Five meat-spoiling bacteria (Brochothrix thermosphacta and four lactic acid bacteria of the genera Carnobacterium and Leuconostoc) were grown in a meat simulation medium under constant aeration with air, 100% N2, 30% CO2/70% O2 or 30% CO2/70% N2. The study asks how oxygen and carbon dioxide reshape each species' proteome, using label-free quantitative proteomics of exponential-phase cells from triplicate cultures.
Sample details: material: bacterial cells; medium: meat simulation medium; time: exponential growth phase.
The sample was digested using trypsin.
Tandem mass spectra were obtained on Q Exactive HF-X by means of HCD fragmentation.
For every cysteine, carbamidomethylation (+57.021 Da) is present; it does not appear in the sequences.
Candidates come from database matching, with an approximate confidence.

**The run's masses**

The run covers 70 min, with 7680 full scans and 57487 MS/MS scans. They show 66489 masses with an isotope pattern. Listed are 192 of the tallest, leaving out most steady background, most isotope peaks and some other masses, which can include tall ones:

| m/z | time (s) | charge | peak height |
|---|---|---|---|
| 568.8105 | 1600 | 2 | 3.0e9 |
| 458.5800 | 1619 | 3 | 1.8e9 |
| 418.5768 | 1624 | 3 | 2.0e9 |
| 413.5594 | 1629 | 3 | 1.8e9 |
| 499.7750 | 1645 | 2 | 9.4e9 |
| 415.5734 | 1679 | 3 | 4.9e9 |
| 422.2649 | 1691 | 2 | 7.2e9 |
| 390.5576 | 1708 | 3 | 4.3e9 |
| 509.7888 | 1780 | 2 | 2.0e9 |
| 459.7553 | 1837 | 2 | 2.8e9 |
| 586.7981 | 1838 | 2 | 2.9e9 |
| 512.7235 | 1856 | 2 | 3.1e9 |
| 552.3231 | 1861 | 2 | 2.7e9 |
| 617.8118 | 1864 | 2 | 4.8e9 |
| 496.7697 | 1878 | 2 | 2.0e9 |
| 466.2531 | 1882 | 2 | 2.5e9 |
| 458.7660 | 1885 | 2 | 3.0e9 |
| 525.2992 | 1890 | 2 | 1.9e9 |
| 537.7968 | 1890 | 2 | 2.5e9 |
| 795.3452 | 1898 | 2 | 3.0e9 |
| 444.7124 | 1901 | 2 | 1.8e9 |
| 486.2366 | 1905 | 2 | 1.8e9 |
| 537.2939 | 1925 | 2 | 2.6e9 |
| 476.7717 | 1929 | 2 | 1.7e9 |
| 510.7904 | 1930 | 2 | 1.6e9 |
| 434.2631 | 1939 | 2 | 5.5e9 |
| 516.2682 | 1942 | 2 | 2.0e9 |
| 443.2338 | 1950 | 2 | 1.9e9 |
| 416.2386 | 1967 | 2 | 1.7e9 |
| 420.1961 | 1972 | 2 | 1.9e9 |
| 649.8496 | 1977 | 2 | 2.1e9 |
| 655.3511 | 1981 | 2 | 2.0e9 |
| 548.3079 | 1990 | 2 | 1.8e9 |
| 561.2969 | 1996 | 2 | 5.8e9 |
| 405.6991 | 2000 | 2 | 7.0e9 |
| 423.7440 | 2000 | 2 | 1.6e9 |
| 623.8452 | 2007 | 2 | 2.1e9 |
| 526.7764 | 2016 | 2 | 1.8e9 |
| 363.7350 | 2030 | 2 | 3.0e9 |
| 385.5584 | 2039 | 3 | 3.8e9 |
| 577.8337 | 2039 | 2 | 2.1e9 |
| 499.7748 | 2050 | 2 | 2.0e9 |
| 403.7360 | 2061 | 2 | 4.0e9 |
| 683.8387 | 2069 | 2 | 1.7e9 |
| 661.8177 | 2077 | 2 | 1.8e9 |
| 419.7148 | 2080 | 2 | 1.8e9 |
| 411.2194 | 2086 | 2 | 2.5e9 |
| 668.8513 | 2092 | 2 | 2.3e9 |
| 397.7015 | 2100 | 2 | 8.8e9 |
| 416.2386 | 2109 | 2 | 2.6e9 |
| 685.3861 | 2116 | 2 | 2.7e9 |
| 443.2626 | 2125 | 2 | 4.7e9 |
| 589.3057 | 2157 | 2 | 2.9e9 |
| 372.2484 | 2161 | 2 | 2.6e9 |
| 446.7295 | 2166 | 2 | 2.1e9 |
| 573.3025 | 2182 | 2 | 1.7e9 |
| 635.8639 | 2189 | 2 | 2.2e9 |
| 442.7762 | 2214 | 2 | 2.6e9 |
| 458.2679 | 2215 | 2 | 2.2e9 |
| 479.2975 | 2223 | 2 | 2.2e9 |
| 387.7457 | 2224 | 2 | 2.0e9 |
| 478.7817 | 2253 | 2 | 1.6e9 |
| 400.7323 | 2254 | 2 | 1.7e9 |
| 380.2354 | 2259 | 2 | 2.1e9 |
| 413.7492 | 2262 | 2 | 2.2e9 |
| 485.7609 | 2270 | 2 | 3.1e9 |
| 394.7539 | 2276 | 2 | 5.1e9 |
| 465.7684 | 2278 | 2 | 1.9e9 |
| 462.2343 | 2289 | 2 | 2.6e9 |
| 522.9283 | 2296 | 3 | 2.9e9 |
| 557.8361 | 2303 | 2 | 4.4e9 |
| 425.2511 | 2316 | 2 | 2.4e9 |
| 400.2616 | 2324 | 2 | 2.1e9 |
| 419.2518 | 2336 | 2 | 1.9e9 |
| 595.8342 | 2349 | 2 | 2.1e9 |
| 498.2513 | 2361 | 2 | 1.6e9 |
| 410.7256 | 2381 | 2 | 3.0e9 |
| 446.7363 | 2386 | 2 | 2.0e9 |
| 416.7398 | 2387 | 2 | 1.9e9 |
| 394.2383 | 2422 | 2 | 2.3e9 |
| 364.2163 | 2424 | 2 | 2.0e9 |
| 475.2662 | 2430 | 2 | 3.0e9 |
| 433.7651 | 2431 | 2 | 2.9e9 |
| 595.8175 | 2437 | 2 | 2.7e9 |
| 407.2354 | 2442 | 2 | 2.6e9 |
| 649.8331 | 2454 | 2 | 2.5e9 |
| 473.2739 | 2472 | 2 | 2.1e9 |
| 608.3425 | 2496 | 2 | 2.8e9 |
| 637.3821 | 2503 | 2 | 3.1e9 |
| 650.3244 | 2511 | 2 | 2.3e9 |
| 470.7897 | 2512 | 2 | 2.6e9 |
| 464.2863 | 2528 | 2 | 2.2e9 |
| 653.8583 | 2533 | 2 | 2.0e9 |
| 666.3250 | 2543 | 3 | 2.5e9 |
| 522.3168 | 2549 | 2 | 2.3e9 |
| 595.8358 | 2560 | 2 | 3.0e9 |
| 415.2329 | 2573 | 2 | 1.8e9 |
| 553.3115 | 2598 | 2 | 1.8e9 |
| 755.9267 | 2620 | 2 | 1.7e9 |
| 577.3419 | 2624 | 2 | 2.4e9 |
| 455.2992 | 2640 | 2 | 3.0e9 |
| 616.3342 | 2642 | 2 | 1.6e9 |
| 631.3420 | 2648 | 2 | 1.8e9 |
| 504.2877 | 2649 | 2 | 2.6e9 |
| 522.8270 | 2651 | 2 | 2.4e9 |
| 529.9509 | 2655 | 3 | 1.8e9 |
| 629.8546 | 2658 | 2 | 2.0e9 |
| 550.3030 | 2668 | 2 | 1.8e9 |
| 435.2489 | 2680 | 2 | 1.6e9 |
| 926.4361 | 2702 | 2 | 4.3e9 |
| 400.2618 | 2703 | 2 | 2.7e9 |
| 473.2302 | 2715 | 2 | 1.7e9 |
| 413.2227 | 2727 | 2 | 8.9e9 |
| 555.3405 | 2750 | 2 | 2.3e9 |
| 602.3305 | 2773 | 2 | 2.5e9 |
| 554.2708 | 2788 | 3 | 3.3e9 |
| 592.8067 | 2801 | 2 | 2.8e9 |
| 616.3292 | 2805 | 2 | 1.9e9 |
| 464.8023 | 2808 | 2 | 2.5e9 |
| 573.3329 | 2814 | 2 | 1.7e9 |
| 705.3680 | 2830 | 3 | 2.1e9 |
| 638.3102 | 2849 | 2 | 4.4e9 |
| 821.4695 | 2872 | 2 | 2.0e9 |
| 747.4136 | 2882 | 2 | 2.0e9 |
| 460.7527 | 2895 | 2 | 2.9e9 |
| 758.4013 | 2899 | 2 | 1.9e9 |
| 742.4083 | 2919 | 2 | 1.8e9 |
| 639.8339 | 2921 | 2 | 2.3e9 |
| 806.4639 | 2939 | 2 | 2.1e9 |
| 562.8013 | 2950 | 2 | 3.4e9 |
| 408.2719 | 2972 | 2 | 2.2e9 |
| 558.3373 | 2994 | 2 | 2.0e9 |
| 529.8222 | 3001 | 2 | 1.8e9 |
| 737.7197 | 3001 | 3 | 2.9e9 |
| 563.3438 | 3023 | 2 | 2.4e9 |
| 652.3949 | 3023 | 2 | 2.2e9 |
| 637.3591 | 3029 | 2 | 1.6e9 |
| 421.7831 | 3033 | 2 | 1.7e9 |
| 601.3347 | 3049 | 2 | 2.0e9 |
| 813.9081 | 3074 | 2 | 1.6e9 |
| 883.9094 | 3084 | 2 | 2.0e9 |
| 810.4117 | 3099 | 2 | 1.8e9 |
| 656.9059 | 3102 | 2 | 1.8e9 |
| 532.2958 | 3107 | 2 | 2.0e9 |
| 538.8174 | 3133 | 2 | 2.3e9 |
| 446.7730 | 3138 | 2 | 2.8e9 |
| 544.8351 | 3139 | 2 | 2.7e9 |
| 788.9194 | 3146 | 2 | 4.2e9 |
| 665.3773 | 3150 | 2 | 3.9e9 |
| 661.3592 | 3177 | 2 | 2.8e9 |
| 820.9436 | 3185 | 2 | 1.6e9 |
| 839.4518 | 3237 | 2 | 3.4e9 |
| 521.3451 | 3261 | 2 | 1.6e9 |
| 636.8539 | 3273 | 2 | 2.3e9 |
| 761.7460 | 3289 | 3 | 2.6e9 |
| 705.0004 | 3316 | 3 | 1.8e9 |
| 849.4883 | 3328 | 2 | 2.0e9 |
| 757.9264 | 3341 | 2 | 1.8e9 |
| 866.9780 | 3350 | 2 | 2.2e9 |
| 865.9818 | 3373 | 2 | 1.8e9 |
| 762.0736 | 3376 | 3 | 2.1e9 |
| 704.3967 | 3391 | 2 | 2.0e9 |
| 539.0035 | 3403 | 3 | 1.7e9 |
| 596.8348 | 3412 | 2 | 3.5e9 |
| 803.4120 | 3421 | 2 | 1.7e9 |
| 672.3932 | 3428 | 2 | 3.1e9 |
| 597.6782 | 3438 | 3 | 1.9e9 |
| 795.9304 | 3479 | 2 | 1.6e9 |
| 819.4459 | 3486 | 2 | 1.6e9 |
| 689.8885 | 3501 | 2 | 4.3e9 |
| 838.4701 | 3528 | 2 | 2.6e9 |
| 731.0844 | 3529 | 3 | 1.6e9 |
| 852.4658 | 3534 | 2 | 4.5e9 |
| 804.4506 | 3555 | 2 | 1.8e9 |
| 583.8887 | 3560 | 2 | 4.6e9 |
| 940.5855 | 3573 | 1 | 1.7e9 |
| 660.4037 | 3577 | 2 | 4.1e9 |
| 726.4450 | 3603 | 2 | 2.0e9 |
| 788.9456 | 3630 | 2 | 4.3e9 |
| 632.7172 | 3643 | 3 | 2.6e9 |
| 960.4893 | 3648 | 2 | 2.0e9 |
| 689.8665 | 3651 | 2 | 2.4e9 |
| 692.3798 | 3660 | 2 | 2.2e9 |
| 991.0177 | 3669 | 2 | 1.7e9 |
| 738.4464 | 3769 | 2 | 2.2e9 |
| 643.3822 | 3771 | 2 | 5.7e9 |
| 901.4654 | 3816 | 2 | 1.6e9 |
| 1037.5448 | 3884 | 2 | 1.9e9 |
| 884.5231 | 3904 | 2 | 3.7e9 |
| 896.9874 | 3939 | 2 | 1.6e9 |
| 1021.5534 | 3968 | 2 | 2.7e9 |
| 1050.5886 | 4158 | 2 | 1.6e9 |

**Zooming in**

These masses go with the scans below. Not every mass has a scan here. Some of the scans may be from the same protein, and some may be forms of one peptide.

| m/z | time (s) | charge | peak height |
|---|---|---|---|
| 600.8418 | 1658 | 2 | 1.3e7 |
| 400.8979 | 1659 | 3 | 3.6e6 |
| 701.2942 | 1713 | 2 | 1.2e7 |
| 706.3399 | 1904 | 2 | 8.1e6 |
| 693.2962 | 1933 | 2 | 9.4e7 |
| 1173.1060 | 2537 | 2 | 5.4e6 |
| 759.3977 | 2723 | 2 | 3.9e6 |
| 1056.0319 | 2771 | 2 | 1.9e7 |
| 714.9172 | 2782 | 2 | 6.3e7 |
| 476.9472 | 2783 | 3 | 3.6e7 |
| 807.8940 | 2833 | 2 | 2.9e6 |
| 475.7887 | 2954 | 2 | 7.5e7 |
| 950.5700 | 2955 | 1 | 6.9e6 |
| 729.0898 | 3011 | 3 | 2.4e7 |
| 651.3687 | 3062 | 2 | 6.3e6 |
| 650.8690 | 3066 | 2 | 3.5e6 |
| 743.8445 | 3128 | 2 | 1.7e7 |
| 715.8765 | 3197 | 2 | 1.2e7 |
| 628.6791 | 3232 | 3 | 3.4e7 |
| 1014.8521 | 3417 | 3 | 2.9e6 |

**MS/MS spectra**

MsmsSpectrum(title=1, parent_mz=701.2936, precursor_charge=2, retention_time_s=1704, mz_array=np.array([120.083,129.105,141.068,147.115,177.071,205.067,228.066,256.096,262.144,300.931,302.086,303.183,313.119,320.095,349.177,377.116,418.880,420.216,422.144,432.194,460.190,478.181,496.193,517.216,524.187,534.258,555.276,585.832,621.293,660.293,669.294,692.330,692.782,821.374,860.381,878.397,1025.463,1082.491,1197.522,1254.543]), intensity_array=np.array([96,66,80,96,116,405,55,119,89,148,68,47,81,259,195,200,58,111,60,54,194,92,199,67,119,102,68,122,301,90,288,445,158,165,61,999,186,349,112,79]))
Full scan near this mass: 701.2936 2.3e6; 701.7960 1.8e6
Assigned peaks: 120.083 -> imm. F; 129.105 -> y1-H2O; 141.068 -> b2-CH4SO; 147.115 -> y1; 177.071 -> a2; 205.067 -> b2; 256.096 -> b3-CH4SO; 262.144 -> y2; 302.086 -> b3-H2O; 313.119 -> b4-CH4SO; 320.095 -> b3; 349.177 -> y3; 377.116 -> b4; 420.216 -> y4; 460.190 -> b5-CH4SO; 496.193 -> a5; 524.187 -> b5; 534.258 -> y5; 621.293 -> y6; 669.294 -> p-CH4SO^2+; 692.330 -> y7; 692.782 -> p-NH3^2+; 821.374 -> y8; 860.381 -> y9-H2O; 878.397 -> y9; 1025.463 -> y10; 1082.491 -> y11; 1197.522 -> y12; 1254.543 -> y13
Top hit: M[Oxidation]GDGFGEASNASDK
How sure: 99%
Could also be: -

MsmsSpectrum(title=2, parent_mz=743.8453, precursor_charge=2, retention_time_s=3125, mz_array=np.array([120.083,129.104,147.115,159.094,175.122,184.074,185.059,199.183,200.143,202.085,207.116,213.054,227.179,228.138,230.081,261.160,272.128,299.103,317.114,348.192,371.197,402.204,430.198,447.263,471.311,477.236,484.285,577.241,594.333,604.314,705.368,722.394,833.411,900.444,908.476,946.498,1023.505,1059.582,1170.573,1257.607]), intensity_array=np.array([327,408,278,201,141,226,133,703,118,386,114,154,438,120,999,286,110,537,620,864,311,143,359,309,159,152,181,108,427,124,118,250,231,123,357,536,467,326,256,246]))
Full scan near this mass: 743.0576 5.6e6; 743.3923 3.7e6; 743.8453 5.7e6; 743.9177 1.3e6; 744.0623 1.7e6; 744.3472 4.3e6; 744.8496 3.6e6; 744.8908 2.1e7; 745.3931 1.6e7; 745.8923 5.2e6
Assigned peaks: 120.083 -> imm. F; 129.104 -> y1-H2O; 147.115 -> y1; 159.094 -> imm. W; 202.085 -> a2; 213.054 -> b2-NH3; 230.081 -> b2; 261.160 -> y2; 299.103 -> b3-H2O; 317.114 -> b3; 348.192 -> y3; 447.263 -> y4; 594.333 -> y5; 705.368 -> y6-NH3; 722.394 -> y6; 908.476 -> y7; 1023.505 -> y8; 1170.573 -> y9; 1257.607 -> y10
Top hit: NDSFDWQFVSNK
How sure: 99%
Could also be: -

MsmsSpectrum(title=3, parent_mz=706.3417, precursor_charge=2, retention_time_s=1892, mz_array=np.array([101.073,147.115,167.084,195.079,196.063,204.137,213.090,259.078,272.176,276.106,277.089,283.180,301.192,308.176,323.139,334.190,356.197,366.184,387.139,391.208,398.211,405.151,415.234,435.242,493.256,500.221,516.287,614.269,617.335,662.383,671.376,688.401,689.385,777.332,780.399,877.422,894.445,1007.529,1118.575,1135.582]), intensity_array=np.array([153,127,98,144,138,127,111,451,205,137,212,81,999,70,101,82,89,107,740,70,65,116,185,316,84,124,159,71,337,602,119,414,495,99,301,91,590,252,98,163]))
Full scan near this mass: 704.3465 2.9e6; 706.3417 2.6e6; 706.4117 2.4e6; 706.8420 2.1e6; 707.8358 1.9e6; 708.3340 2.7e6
Assigned peaks: 101.073 -> imm. Q; 147.115 -> y1; 204.137 -> y2; 213.090 -> b2-CH4SO; 259.078 -> b2-H2O; 276.106 -> internal M[Oxidation]Q; 277.089 -> b2; 283.180 -> y3-H2O; 301.192 -> y3; 356.197 -> internal QLN; 387.139 -> b3-H2O; 398.211 -> y4-NH3; 405.151 -> b3; 415.234 -> y4; 500.221 -> b4-H2O; 516.287 -> y5; 614.269 -> b5-H2O; 617.335 -> y6; 777.332 -> b6-H2O; 780.399 -> y7; 877.422 -> y8-NH3; 894.445 -> y8; 1007.529 -> y9; 1135.582 -> y10
Top hit: EM[Oxidation]QLNYTTNPGK
How sure: 99%
Could also be: -

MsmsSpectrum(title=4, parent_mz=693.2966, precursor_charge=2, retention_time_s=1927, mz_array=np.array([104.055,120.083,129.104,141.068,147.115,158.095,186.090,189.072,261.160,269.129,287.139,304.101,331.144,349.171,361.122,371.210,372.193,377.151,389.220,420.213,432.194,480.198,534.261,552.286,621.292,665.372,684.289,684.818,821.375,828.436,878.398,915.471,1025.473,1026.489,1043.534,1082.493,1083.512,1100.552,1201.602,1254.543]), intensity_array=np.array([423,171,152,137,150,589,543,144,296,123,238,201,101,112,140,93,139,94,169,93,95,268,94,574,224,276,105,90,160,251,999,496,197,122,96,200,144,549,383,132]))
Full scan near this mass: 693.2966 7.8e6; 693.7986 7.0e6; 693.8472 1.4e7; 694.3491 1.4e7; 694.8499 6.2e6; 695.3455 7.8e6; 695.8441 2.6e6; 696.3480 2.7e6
Against scan 1, this peptide measures about 15.99 Da lighter. Shared peaks include scan 1's y4, y5, y6, y8, y9, y10, y11 and y13. Shifted by that mass: that scan's b2 to 189.072, b3 to 304.101, b4 to 361.122.
Assigned peaks: 104.055 -> imm. M; 120.083 -> imm. F; 129.104 -> y1-H2O; 147.115 -> y1; 189.072 -> b2; 304.101 -> b3; 361.122 -> b4; 377.151 -> internal GDGF; 420.213 -> y4; 534.261 -> y5; 621.292 -> y6; 684.289 -> p-H2O^2+; 821.375 -> y8; 878.398 -> y9; 1025.473 -> y10; 1082.493 -> y11; 1254.543 -> y13
Top hit: MGDGFGEASNASDK
How sure: 99%
Could also be: -
Probably mixed in: NATGQSYIYQNK (2+, m/z 693.85): 186.090 -> b2; 261.160 -> y2; 287.139 -> b3; 389.220 -> y3; 552.286 -> y4; 665.372 -> y5; 828.436 -> y6; 915.471 -> y7; 1043.534 -> y8; 1100.552 -> y9; 1201.602 -> y10

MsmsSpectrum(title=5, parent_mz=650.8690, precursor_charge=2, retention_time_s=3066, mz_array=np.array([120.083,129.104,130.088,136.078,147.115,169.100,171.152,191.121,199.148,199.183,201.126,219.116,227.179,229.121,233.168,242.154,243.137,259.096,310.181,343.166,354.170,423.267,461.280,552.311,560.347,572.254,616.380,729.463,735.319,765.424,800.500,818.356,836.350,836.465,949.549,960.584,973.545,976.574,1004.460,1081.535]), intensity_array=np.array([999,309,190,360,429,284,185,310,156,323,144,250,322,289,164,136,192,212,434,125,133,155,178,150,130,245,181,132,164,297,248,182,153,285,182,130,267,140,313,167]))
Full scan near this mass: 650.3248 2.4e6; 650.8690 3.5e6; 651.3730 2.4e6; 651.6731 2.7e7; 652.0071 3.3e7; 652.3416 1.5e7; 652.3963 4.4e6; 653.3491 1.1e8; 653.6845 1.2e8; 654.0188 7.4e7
Assigned peaks: 129.104 -> y1-H2O; 130.088 -> y1-NH3; 147.115 -> y1; 201.126 -> a2; 229.121 -> b2; 310.181 -> b3-H2O; 461.280 -> y4; 560.347 -> y5; 973.545 -> y9
Top hit: LDVGDQLVSNLK
How sure: 90%
Could also be: -
Probably mixed in: GYDHVYTPALANVELYK (3+, m/z 651.67): 423.267 -> y3; 552.311 -> y4; 572.254 -> b5; 735.319 -> b6; 765.424 -> y6; 836.465 -> y7; 949.549 -> y8; 1004.460 -> b9

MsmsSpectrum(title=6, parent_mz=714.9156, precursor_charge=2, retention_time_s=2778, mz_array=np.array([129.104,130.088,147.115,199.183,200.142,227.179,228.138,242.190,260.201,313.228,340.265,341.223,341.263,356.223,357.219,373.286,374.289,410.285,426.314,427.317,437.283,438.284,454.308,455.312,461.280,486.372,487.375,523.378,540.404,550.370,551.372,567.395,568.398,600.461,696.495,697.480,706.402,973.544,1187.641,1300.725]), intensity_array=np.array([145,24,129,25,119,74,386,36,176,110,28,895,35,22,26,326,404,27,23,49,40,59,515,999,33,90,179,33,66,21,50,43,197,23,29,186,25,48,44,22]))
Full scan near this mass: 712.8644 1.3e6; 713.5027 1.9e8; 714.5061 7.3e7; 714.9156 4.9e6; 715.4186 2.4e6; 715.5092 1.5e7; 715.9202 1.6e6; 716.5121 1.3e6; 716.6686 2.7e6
Compared with scan 5, this peptide measures about 128.09 Da heavier. Shared peaks include scan 5's y1, y4 and y9. Shifted by that mass: scan 5's b2 to 357.219 (b3 here).
Assigned peaks: 129.104 -> y1-H2O; 130.088 -> y1-NH3; 147.115 -> y1; 242.190 -> b2; 260.201 -> y2; 357.219 -> b3; 461.280 -> y4; 706.402 -> p-NH3^2+; 973.544 -> y9; 1187.641 -> y11; 1300.725 -> y12
Top hit: KLDVGDQLVSNLK
How sure: 90%
Could also be: -

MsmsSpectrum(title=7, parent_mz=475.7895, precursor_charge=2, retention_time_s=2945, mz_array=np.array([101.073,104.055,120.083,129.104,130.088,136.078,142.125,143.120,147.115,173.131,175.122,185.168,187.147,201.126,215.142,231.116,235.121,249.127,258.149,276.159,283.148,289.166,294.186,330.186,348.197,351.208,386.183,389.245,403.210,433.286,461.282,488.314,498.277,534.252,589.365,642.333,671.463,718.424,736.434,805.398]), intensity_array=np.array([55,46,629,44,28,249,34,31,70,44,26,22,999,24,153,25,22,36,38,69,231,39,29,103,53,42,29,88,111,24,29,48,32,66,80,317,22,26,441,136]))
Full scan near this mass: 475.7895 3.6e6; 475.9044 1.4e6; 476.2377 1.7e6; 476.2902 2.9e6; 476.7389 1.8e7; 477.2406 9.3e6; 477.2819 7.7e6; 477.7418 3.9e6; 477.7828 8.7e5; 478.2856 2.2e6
Assigned peaks: 120.083 -> imm. F; 129.104 -> y1-H2O; 130.088 -> y1-NH3; 147.115 -> y1; 173.131 -> internal TV-CO; 187.147 -> a2; 201.126 -> internal TV; 215.142 -> b2; 231.116 -> internal FT-H2O; 249.127 -> internal FT; 258.149 -> y2-H2O; 276.159 -> y2; 330.186 -> internal FTV-H2O; 348.197 -> internal FTV; 389.245 -> y3; 461.282 -> internal IFTV; 488.314 -> y4; 589.365 -> y5; 718.424 -> y6-H2O; 736.434 -> y6
Top hit: TIFTVIEK
How sure: 99%
Could also be: -
Probably mixed in: FYGSFGFK (2+, m/z 476.74): 294.186 -> y2; 351.208 -> y3; 498.277 -> y4; 642.333 -> y6; 805.398 -> y7

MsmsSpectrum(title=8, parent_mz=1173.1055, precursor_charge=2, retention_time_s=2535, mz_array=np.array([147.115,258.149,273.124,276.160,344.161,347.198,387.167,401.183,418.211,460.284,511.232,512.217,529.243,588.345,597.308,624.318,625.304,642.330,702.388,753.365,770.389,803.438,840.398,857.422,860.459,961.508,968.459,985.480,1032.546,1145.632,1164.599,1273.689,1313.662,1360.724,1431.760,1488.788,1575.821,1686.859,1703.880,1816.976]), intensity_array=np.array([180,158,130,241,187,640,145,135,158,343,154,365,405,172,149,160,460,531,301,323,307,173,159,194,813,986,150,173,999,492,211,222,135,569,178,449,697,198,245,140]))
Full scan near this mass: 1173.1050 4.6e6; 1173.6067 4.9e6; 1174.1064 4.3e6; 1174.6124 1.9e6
Assigned peaks: 147.115 -> y1; 258.149 -> y2-H2O; 273.124 -> internal ANS; 276.160 -> y2; 344.161 -> b4; 347.198 -> y3; 387.167 -> internal NSGQ; 401.183 -> b5; 460.284 -> y4; 511.232 -> b6-H2O; 512.217 -> b6-NH3; 529.243 -> b6; 588.345 -> y5; 624.318 -> b7-H2O; 625.304 -> b7-NH3; 642.330 -> b7; 702.388 -> y6; 753.365 -> b8-NH3; 770.389 -> b8; 803.438 -> y7; 840.398 -> b9-NH3; 857.422 -> b9; 860.459 -> y8; 961.508 -> y9; 968.459 -> b11-NH3; 985.480 -> b11; 1032.546 -> y10; 1145.632 -> y11; 1164.599 -> p-NH3^2+; 1273.689 -> y12; 1313.662 -> b14; 1360.724 -> y13; 1431.760 -> y14; 1488.788 -> y15; 1575.821 -> y16; 1686.859 -> y17-NH3; 1703.880 -> y17; 1816.976 -> y18
Top hit: AANSGQLQSGASQLATGTNQLAEK
How sure: 99%
Could also be: -

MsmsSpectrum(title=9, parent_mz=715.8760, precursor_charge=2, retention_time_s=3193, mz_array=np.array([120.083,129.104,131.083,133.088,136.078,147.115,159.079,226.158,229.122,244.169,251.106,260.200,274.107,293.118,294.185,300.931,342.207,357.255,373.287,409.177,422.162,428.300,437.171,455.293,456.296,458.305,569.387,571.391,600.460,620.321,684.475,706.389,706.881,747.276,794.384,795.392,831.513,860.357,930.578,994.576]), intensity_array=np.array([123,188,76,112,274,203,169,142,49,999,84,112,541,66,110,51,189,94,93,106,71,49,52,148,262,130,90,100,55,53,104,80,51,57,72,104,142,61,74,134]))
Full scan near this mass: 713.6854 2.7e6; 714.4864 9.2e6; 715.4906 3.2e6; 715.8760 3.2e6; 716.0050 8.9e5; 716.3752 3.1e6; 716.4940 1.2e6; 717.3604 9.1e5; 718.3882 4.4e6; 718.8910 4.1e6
Assigned peaks: 129.104 -> y1-H2O; 131.083 -> a2; 136.078 -> imm. Y; 147.115 -> y1; 159.079 -> b2; 226.158 -> y2-H2O; 244.169 -> y2; 274.107 -> b3; 357.255 -> y3; 409.177 -> a4; 437.171 -> b4; 458.305 -> y4; 571.391 -> y5; 684.475 -> y6; 747.276 -> b6; 831.513 -> y7; 860.357 -> b7; 930.578 -> y8-CH4SO; 994.576 -> y8
Top hit: TGDYYM[Oxidation]IITIPK
How sure: 99%
Could also be: -

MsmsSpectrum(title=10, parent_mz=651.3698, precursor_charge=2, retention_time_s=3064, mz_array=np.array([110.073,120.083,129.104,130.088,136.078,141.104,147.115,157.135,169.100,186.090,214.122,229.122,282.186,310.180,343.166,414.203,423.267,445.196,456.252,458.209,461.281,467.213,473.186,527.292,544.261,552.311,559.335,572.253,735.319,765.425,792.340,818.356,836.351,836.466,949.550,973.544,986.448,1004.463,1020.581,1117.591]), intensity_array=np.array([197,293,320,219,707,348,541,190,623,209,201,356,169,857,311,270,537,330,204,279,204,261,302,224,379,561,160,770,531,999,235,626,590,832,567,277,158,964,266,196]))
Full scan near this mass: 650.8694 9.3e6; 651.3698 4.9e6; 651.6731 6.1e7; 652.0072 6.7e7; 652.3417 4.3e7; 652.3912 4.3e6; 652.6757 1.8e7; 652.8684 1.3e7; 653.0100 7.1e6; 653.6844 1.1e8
Assigned peaks: 130.088 -> y1-NH3; 147.115 -> y1; 229.122 -> b2; 310.180 -> b3-H2O; 461.281 -> y4; 973.544 -> y9
Top hit: LDVGDQLVSNLK picked at isotope +1
How sure: 70%
Could also be: something else - 30%

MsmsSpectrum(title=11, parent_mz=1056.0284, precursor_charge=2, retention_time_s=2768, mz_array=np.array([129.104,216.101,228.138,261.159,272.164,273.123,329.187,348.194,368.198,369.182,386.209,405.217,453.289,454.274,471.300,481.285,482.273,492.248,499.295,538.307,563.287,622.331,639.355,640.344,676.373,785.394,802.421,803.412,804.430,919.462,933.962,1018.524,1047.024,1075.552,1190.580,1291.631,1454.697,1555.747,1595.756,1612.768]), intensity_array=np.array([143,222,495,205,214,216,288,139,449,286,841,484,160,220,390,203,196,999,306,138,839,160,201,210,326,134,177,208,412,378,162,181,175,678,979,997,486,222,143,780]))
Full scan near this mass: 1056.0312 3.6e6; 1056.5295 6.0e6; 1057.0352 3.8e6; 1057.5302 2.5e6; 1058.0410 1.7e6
Assigned peaks: 129.104 -> y1-H2O; 216.101 -> internal NT; 228.138 -> b2; 261.159 -> y2; 272.164 -> internal TGI; 273.123 -> internal NTG; 329.187 -> b3; 348.194 -> y3; 368.198 -> b4-H2O; 369.182 -> b4-NH3; 386.209 -> b4; 405.217 -> y4; 471.300 -> a5; 481.285 -> b5-H2O; 482.273 -> b5-NH3; 492.248 -> y5; 499.295 -> b5; 538.307 -> b6-H2O; 563.287 -> y6; 639.355 -> b7-H2O; 640.344 -> b7-NH3; 676.373 -> y7; 802.421 -> b8-H2O; 803.412 -> b8-NH3; 804.430 -> y8; 919.462 -> y9; 1018.524 -> y10; 1047.024 -> p-H2O^2+; 1075.552 -> y11; 1190.580 -> y12; 1291.631 -> y13; 1454.697 -> y14; 1555.747 -> y15; 1595.756 -> y16-NH3; 1612.768 -> y16
Top hit: LNTGIGTYTN[Deamidated]GVDQLASGSNK
How sure: 98%
Could also be: -

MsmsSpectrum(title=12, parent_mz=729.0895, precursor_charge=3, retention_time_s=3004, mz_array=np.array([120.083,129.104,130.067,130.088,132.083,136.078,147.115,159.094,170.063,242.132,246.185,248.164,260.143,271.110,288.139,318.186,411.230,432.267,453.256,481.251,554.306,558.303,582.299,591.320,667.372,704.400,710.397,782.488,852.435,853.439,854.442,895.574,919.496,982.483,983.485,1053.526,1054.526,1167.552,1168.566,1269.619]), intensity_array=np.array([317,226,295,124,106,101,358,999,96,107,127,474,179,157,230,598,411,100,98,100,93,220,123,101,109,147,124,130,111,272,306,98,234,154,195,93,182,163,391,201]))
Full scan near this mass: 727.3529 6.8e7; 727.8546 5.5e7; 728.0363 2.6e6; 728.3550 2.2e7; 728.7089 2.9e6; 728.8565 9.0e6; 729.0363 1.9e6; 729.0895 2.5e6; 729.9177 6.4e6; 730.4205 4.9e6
Assigned peaks: 129.104 -> y1-H2O; 130.088 -> y1-NH3; 147.115 -> y1; 248.164 -> y2; 591.320 -> y6; 704.400 -> y7; 782.488 -> b8; 895.574 -> b9; 919.496 -> y9
Top hit: KLVVGVDALQSGVSQLNTGATK
How sure: 90%
Could also be: -

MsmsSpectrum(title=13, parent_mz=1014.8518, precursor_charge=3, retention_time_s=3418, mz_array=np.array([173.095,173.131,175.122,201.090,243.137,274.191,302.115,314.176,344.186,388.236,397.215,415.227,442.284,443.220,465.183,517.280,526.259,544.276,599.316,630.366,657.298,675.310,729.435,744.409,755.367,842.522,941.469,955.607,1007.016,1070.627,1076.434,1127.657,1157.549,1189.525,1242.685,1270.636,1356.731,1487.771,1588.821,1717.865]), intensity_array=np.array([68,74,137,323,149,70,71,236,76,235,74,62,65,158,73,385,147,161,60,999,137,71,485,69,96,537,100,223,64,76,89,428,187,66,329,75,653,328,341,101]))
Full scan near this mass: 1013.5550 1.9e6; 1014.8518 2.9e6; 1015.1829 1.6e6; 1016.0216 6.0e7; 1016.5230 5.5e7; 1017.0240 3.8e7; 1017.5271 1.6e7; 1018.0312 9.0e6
Assigned peaks: 397.215 -> y3; 744.409 -> b7; 755.367 -> y6; 941.469 -> y8; 1007.016 -> y19^2+; 1157.549 -> y10; 1270.636 -> y11
Top hit: IMTGDLLGTQGATAVNQTISESVTEQYSK
How sure: 60%
Could also be: something else - 40%

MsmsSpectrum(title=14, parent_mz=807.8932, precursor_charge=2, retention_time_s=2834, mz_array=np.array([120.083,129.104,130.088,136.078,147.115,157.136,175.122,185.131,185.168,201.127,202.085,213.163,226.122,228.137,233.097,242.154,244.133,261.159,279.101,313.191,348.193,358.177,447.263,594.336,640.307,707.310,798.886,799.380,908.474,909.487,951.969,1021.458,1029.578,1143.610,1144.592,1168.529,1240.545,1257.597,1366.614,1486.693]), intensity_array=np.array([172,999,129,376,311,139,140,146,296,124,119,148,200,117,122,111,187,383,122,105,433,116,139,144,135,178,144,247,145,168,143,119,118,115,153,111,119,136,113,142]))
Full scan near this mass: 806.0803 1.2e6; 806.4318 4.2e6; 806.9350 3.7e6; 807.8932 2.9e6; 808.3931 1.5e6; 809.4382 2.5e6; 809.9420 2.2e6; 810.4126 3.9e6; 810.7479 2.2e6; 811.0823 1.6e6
Against scan 2, the neutral mass is about 128.10 Da heavier. Recurring here: that scan's y1, y2, y3, y4, y5, y7 and y10. Moved by the same mass: that scan's b2 to 358.177 (b3 here).
Assigned peaks: 120.083 -> imm. F; 129.104 -> y1-H2O; 130.088 -> y1-NH3; 147.115 -> y1; 202.085 -> internal SN; 226.122 -> b2-NH3; 244.133 -> y2-NH3; 261.159 -> y2; 348.193 -> y3; 358.177 -> b3; 447.263 -> y4; 594.336 -> y5; 707.310 -> b6; 798.886 -> p-H2O^2+; 799.380 -> p-NH3^2+; 908.474 -> y7; 1021.458 -> b8; 1168.529 -> b9; 1257.597 -> y10; 1486.693 -> y12
Top hit: KNDSFDWQFVSNK
How sure: 99%
Could also be: -

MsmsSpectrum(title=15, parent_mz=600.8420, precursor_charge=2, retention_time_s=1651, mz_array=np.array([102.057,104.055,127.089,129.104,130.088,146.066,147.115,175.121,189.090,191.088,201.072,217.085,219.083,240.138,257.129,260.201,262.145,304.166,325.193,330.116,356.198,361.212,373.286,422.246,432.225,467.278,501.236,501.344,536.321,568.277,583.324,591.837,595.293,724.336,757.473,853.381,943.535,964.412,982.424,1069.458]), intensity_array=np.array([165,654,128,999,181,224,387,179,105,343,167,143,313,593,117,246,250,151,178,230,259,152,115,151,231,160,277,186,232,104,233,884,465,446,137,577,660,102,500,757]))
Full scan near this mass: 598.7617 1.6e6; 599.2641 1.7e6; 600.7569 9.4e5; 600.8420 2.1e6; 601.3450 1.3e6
Assigned peaks: 102.057 -> a1; 129.104 -> y1-H2O; 130.088 -> y1-NH3; 147.115 -> y1; 240.138 -> b2-H2O; 257.129 -> internal QGA; 260.201 -> y2; 373.286 -> y3; 501.344 -> y5; 536.321 -> y10^2+; 591.837 -> p-H2O^2+; 757.473 -> y7; 943.535 -> y9
Top hit: EKGEQQGALLK
How sure: 99%
Could also be: -

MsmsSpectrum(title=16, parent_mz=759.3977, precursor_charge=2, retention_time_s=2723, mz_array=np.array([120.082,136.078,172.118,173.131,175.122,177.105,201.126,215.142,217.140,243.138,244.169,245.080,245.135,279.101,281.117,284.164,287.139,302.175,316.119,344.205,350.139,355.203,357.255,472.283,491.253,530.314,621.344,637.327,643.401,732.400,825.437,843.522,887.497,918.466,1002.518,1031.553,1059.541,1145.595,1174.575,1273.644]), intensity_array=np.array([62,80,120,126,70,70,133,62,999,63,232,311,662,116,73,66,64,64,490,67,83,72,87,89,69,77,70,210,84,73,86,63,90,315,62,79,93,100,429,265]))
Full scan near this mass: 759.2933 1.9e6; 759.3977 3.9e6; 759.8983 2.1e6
Assigned peaks: 173.131 -> a2; 201.126 -> b2; 284.164 -> b3-H2O; 302.175 -> b3; 355.203 -> b4-H2O; 491.253 -> y5; 732.400 -> y7; 918.466 -> y9; 1031.553 -> y10; 1145.595 -> y11
Top hit: SLTANLGELQAGSEK
How sure: 90%
Could also be: -
Probably mixed in: MIVNGDSTQVDLPK (2+, m/z 758.89): 244.169 -> y2; 245.135 -> b2; 344.205 -> b3; 357.255 -> y3; 472.283 -> y4; 887.497 -> y8; 1002.518 -> y9; 1059.541 -> y10

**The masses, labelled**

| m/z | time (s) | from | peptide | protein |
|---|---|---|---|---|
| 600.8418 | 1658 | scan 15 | EKGEQQGALLK | DUF3533 domain-containing protein (A0A291C051) |
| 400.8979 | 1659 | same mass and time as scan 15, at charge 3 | EKGEQQGALLK | DUF3533 domain-containing protein (A0A291C051) |
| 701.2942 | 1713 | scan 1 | M[Oxidation]GDGFGEASNASDK | DUF3533 domain-containing protein (A0A291C051) |
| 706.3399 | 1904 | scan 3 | EM[Oxidation]QLNYTTNPGK | DUF3533 domain-containing protein (A0A291C051) |
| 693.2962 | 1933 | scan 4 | MGDGFGEASNASDK | DUF3533 domain-containing protein (A0A291C051) |
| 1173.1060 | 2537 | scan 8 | AANSGQLQSGASQLATGTNQLAEK | DUF3533 domain-containing protein (A0A291C051) |
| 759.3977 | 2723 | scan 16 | SLTANLGELQAGSEK | DUF3533 domain-containing protein (A0A291C051) |
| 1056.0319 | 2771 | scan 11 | LNTGIGTYTN[Deamidated]GVDQLASGSNK | DUF3533 domain-containing protein (A0A291C051) |
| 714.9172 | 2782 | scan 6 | KLDVGDQLVSNLK | DUF3533 domain-containing protein (A0A291C051) |
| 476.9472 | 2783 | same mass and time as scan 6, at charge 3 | KLDVGDQLVSNLK | DUF3533 domain-containing protein (A0A291C051) |
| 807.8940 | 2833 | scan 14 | KNDSFDWQFVSNK | DUF3533 domain-containing protein (A0A291C051) |
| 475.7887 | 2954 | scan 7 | TIFTVIEK | DUF3533 domain-containing protein (A0A291C051) |
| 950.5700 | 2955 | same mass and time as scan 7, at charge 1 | TIFTVIEK | DUF3533 domain-containing protein (A0A291C051) |
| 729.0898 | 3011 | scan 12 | KLVVGVDALQSGVSQLNTGATK | DUF3533 domain-containing protein (A0A291C051) |
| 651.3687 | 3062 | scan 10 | LDVGDQLVSNLK picked at isotope +1 (uncertain) | DUF3533 domain-containing protein (A0A291C051), if the peptide is right |
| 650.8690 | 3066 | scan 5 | LDVGDQLVSNLK | DUF3533 domain-containing protein (A0A291C051) |
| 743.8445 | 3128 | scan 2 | NDSFDWQFVSNK | DUF3533 domain-containing protein (A0A291C051) |
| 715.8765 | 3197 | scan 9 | TGDYYM[Oxidation]IITIPK | DUF3533 domain-containing protein (A0A291C051) |
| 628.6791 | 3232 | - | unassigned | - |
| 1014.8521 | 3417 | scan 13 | IMTGDLLGTQGATAVNQTISESVTEQYSK (uncertain) | DUF3533 domain-containing protein (A0A291C051), if the peptide is right |

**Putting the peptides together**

- Scans 1, 2, 3, 4, 5, 6, 7, 8, 9, 11, 12, 14, 15 and 16: 13 peptides of DUF3533 domain-containing protein (CNY62_10270, A0A291C051). These scans cover residues 67-92, 101-112, 128-139, 169-190, 225-267, 344-358, 459-469 and 633-656 of its 939 residues. Scans 10 and 13 may belong here too.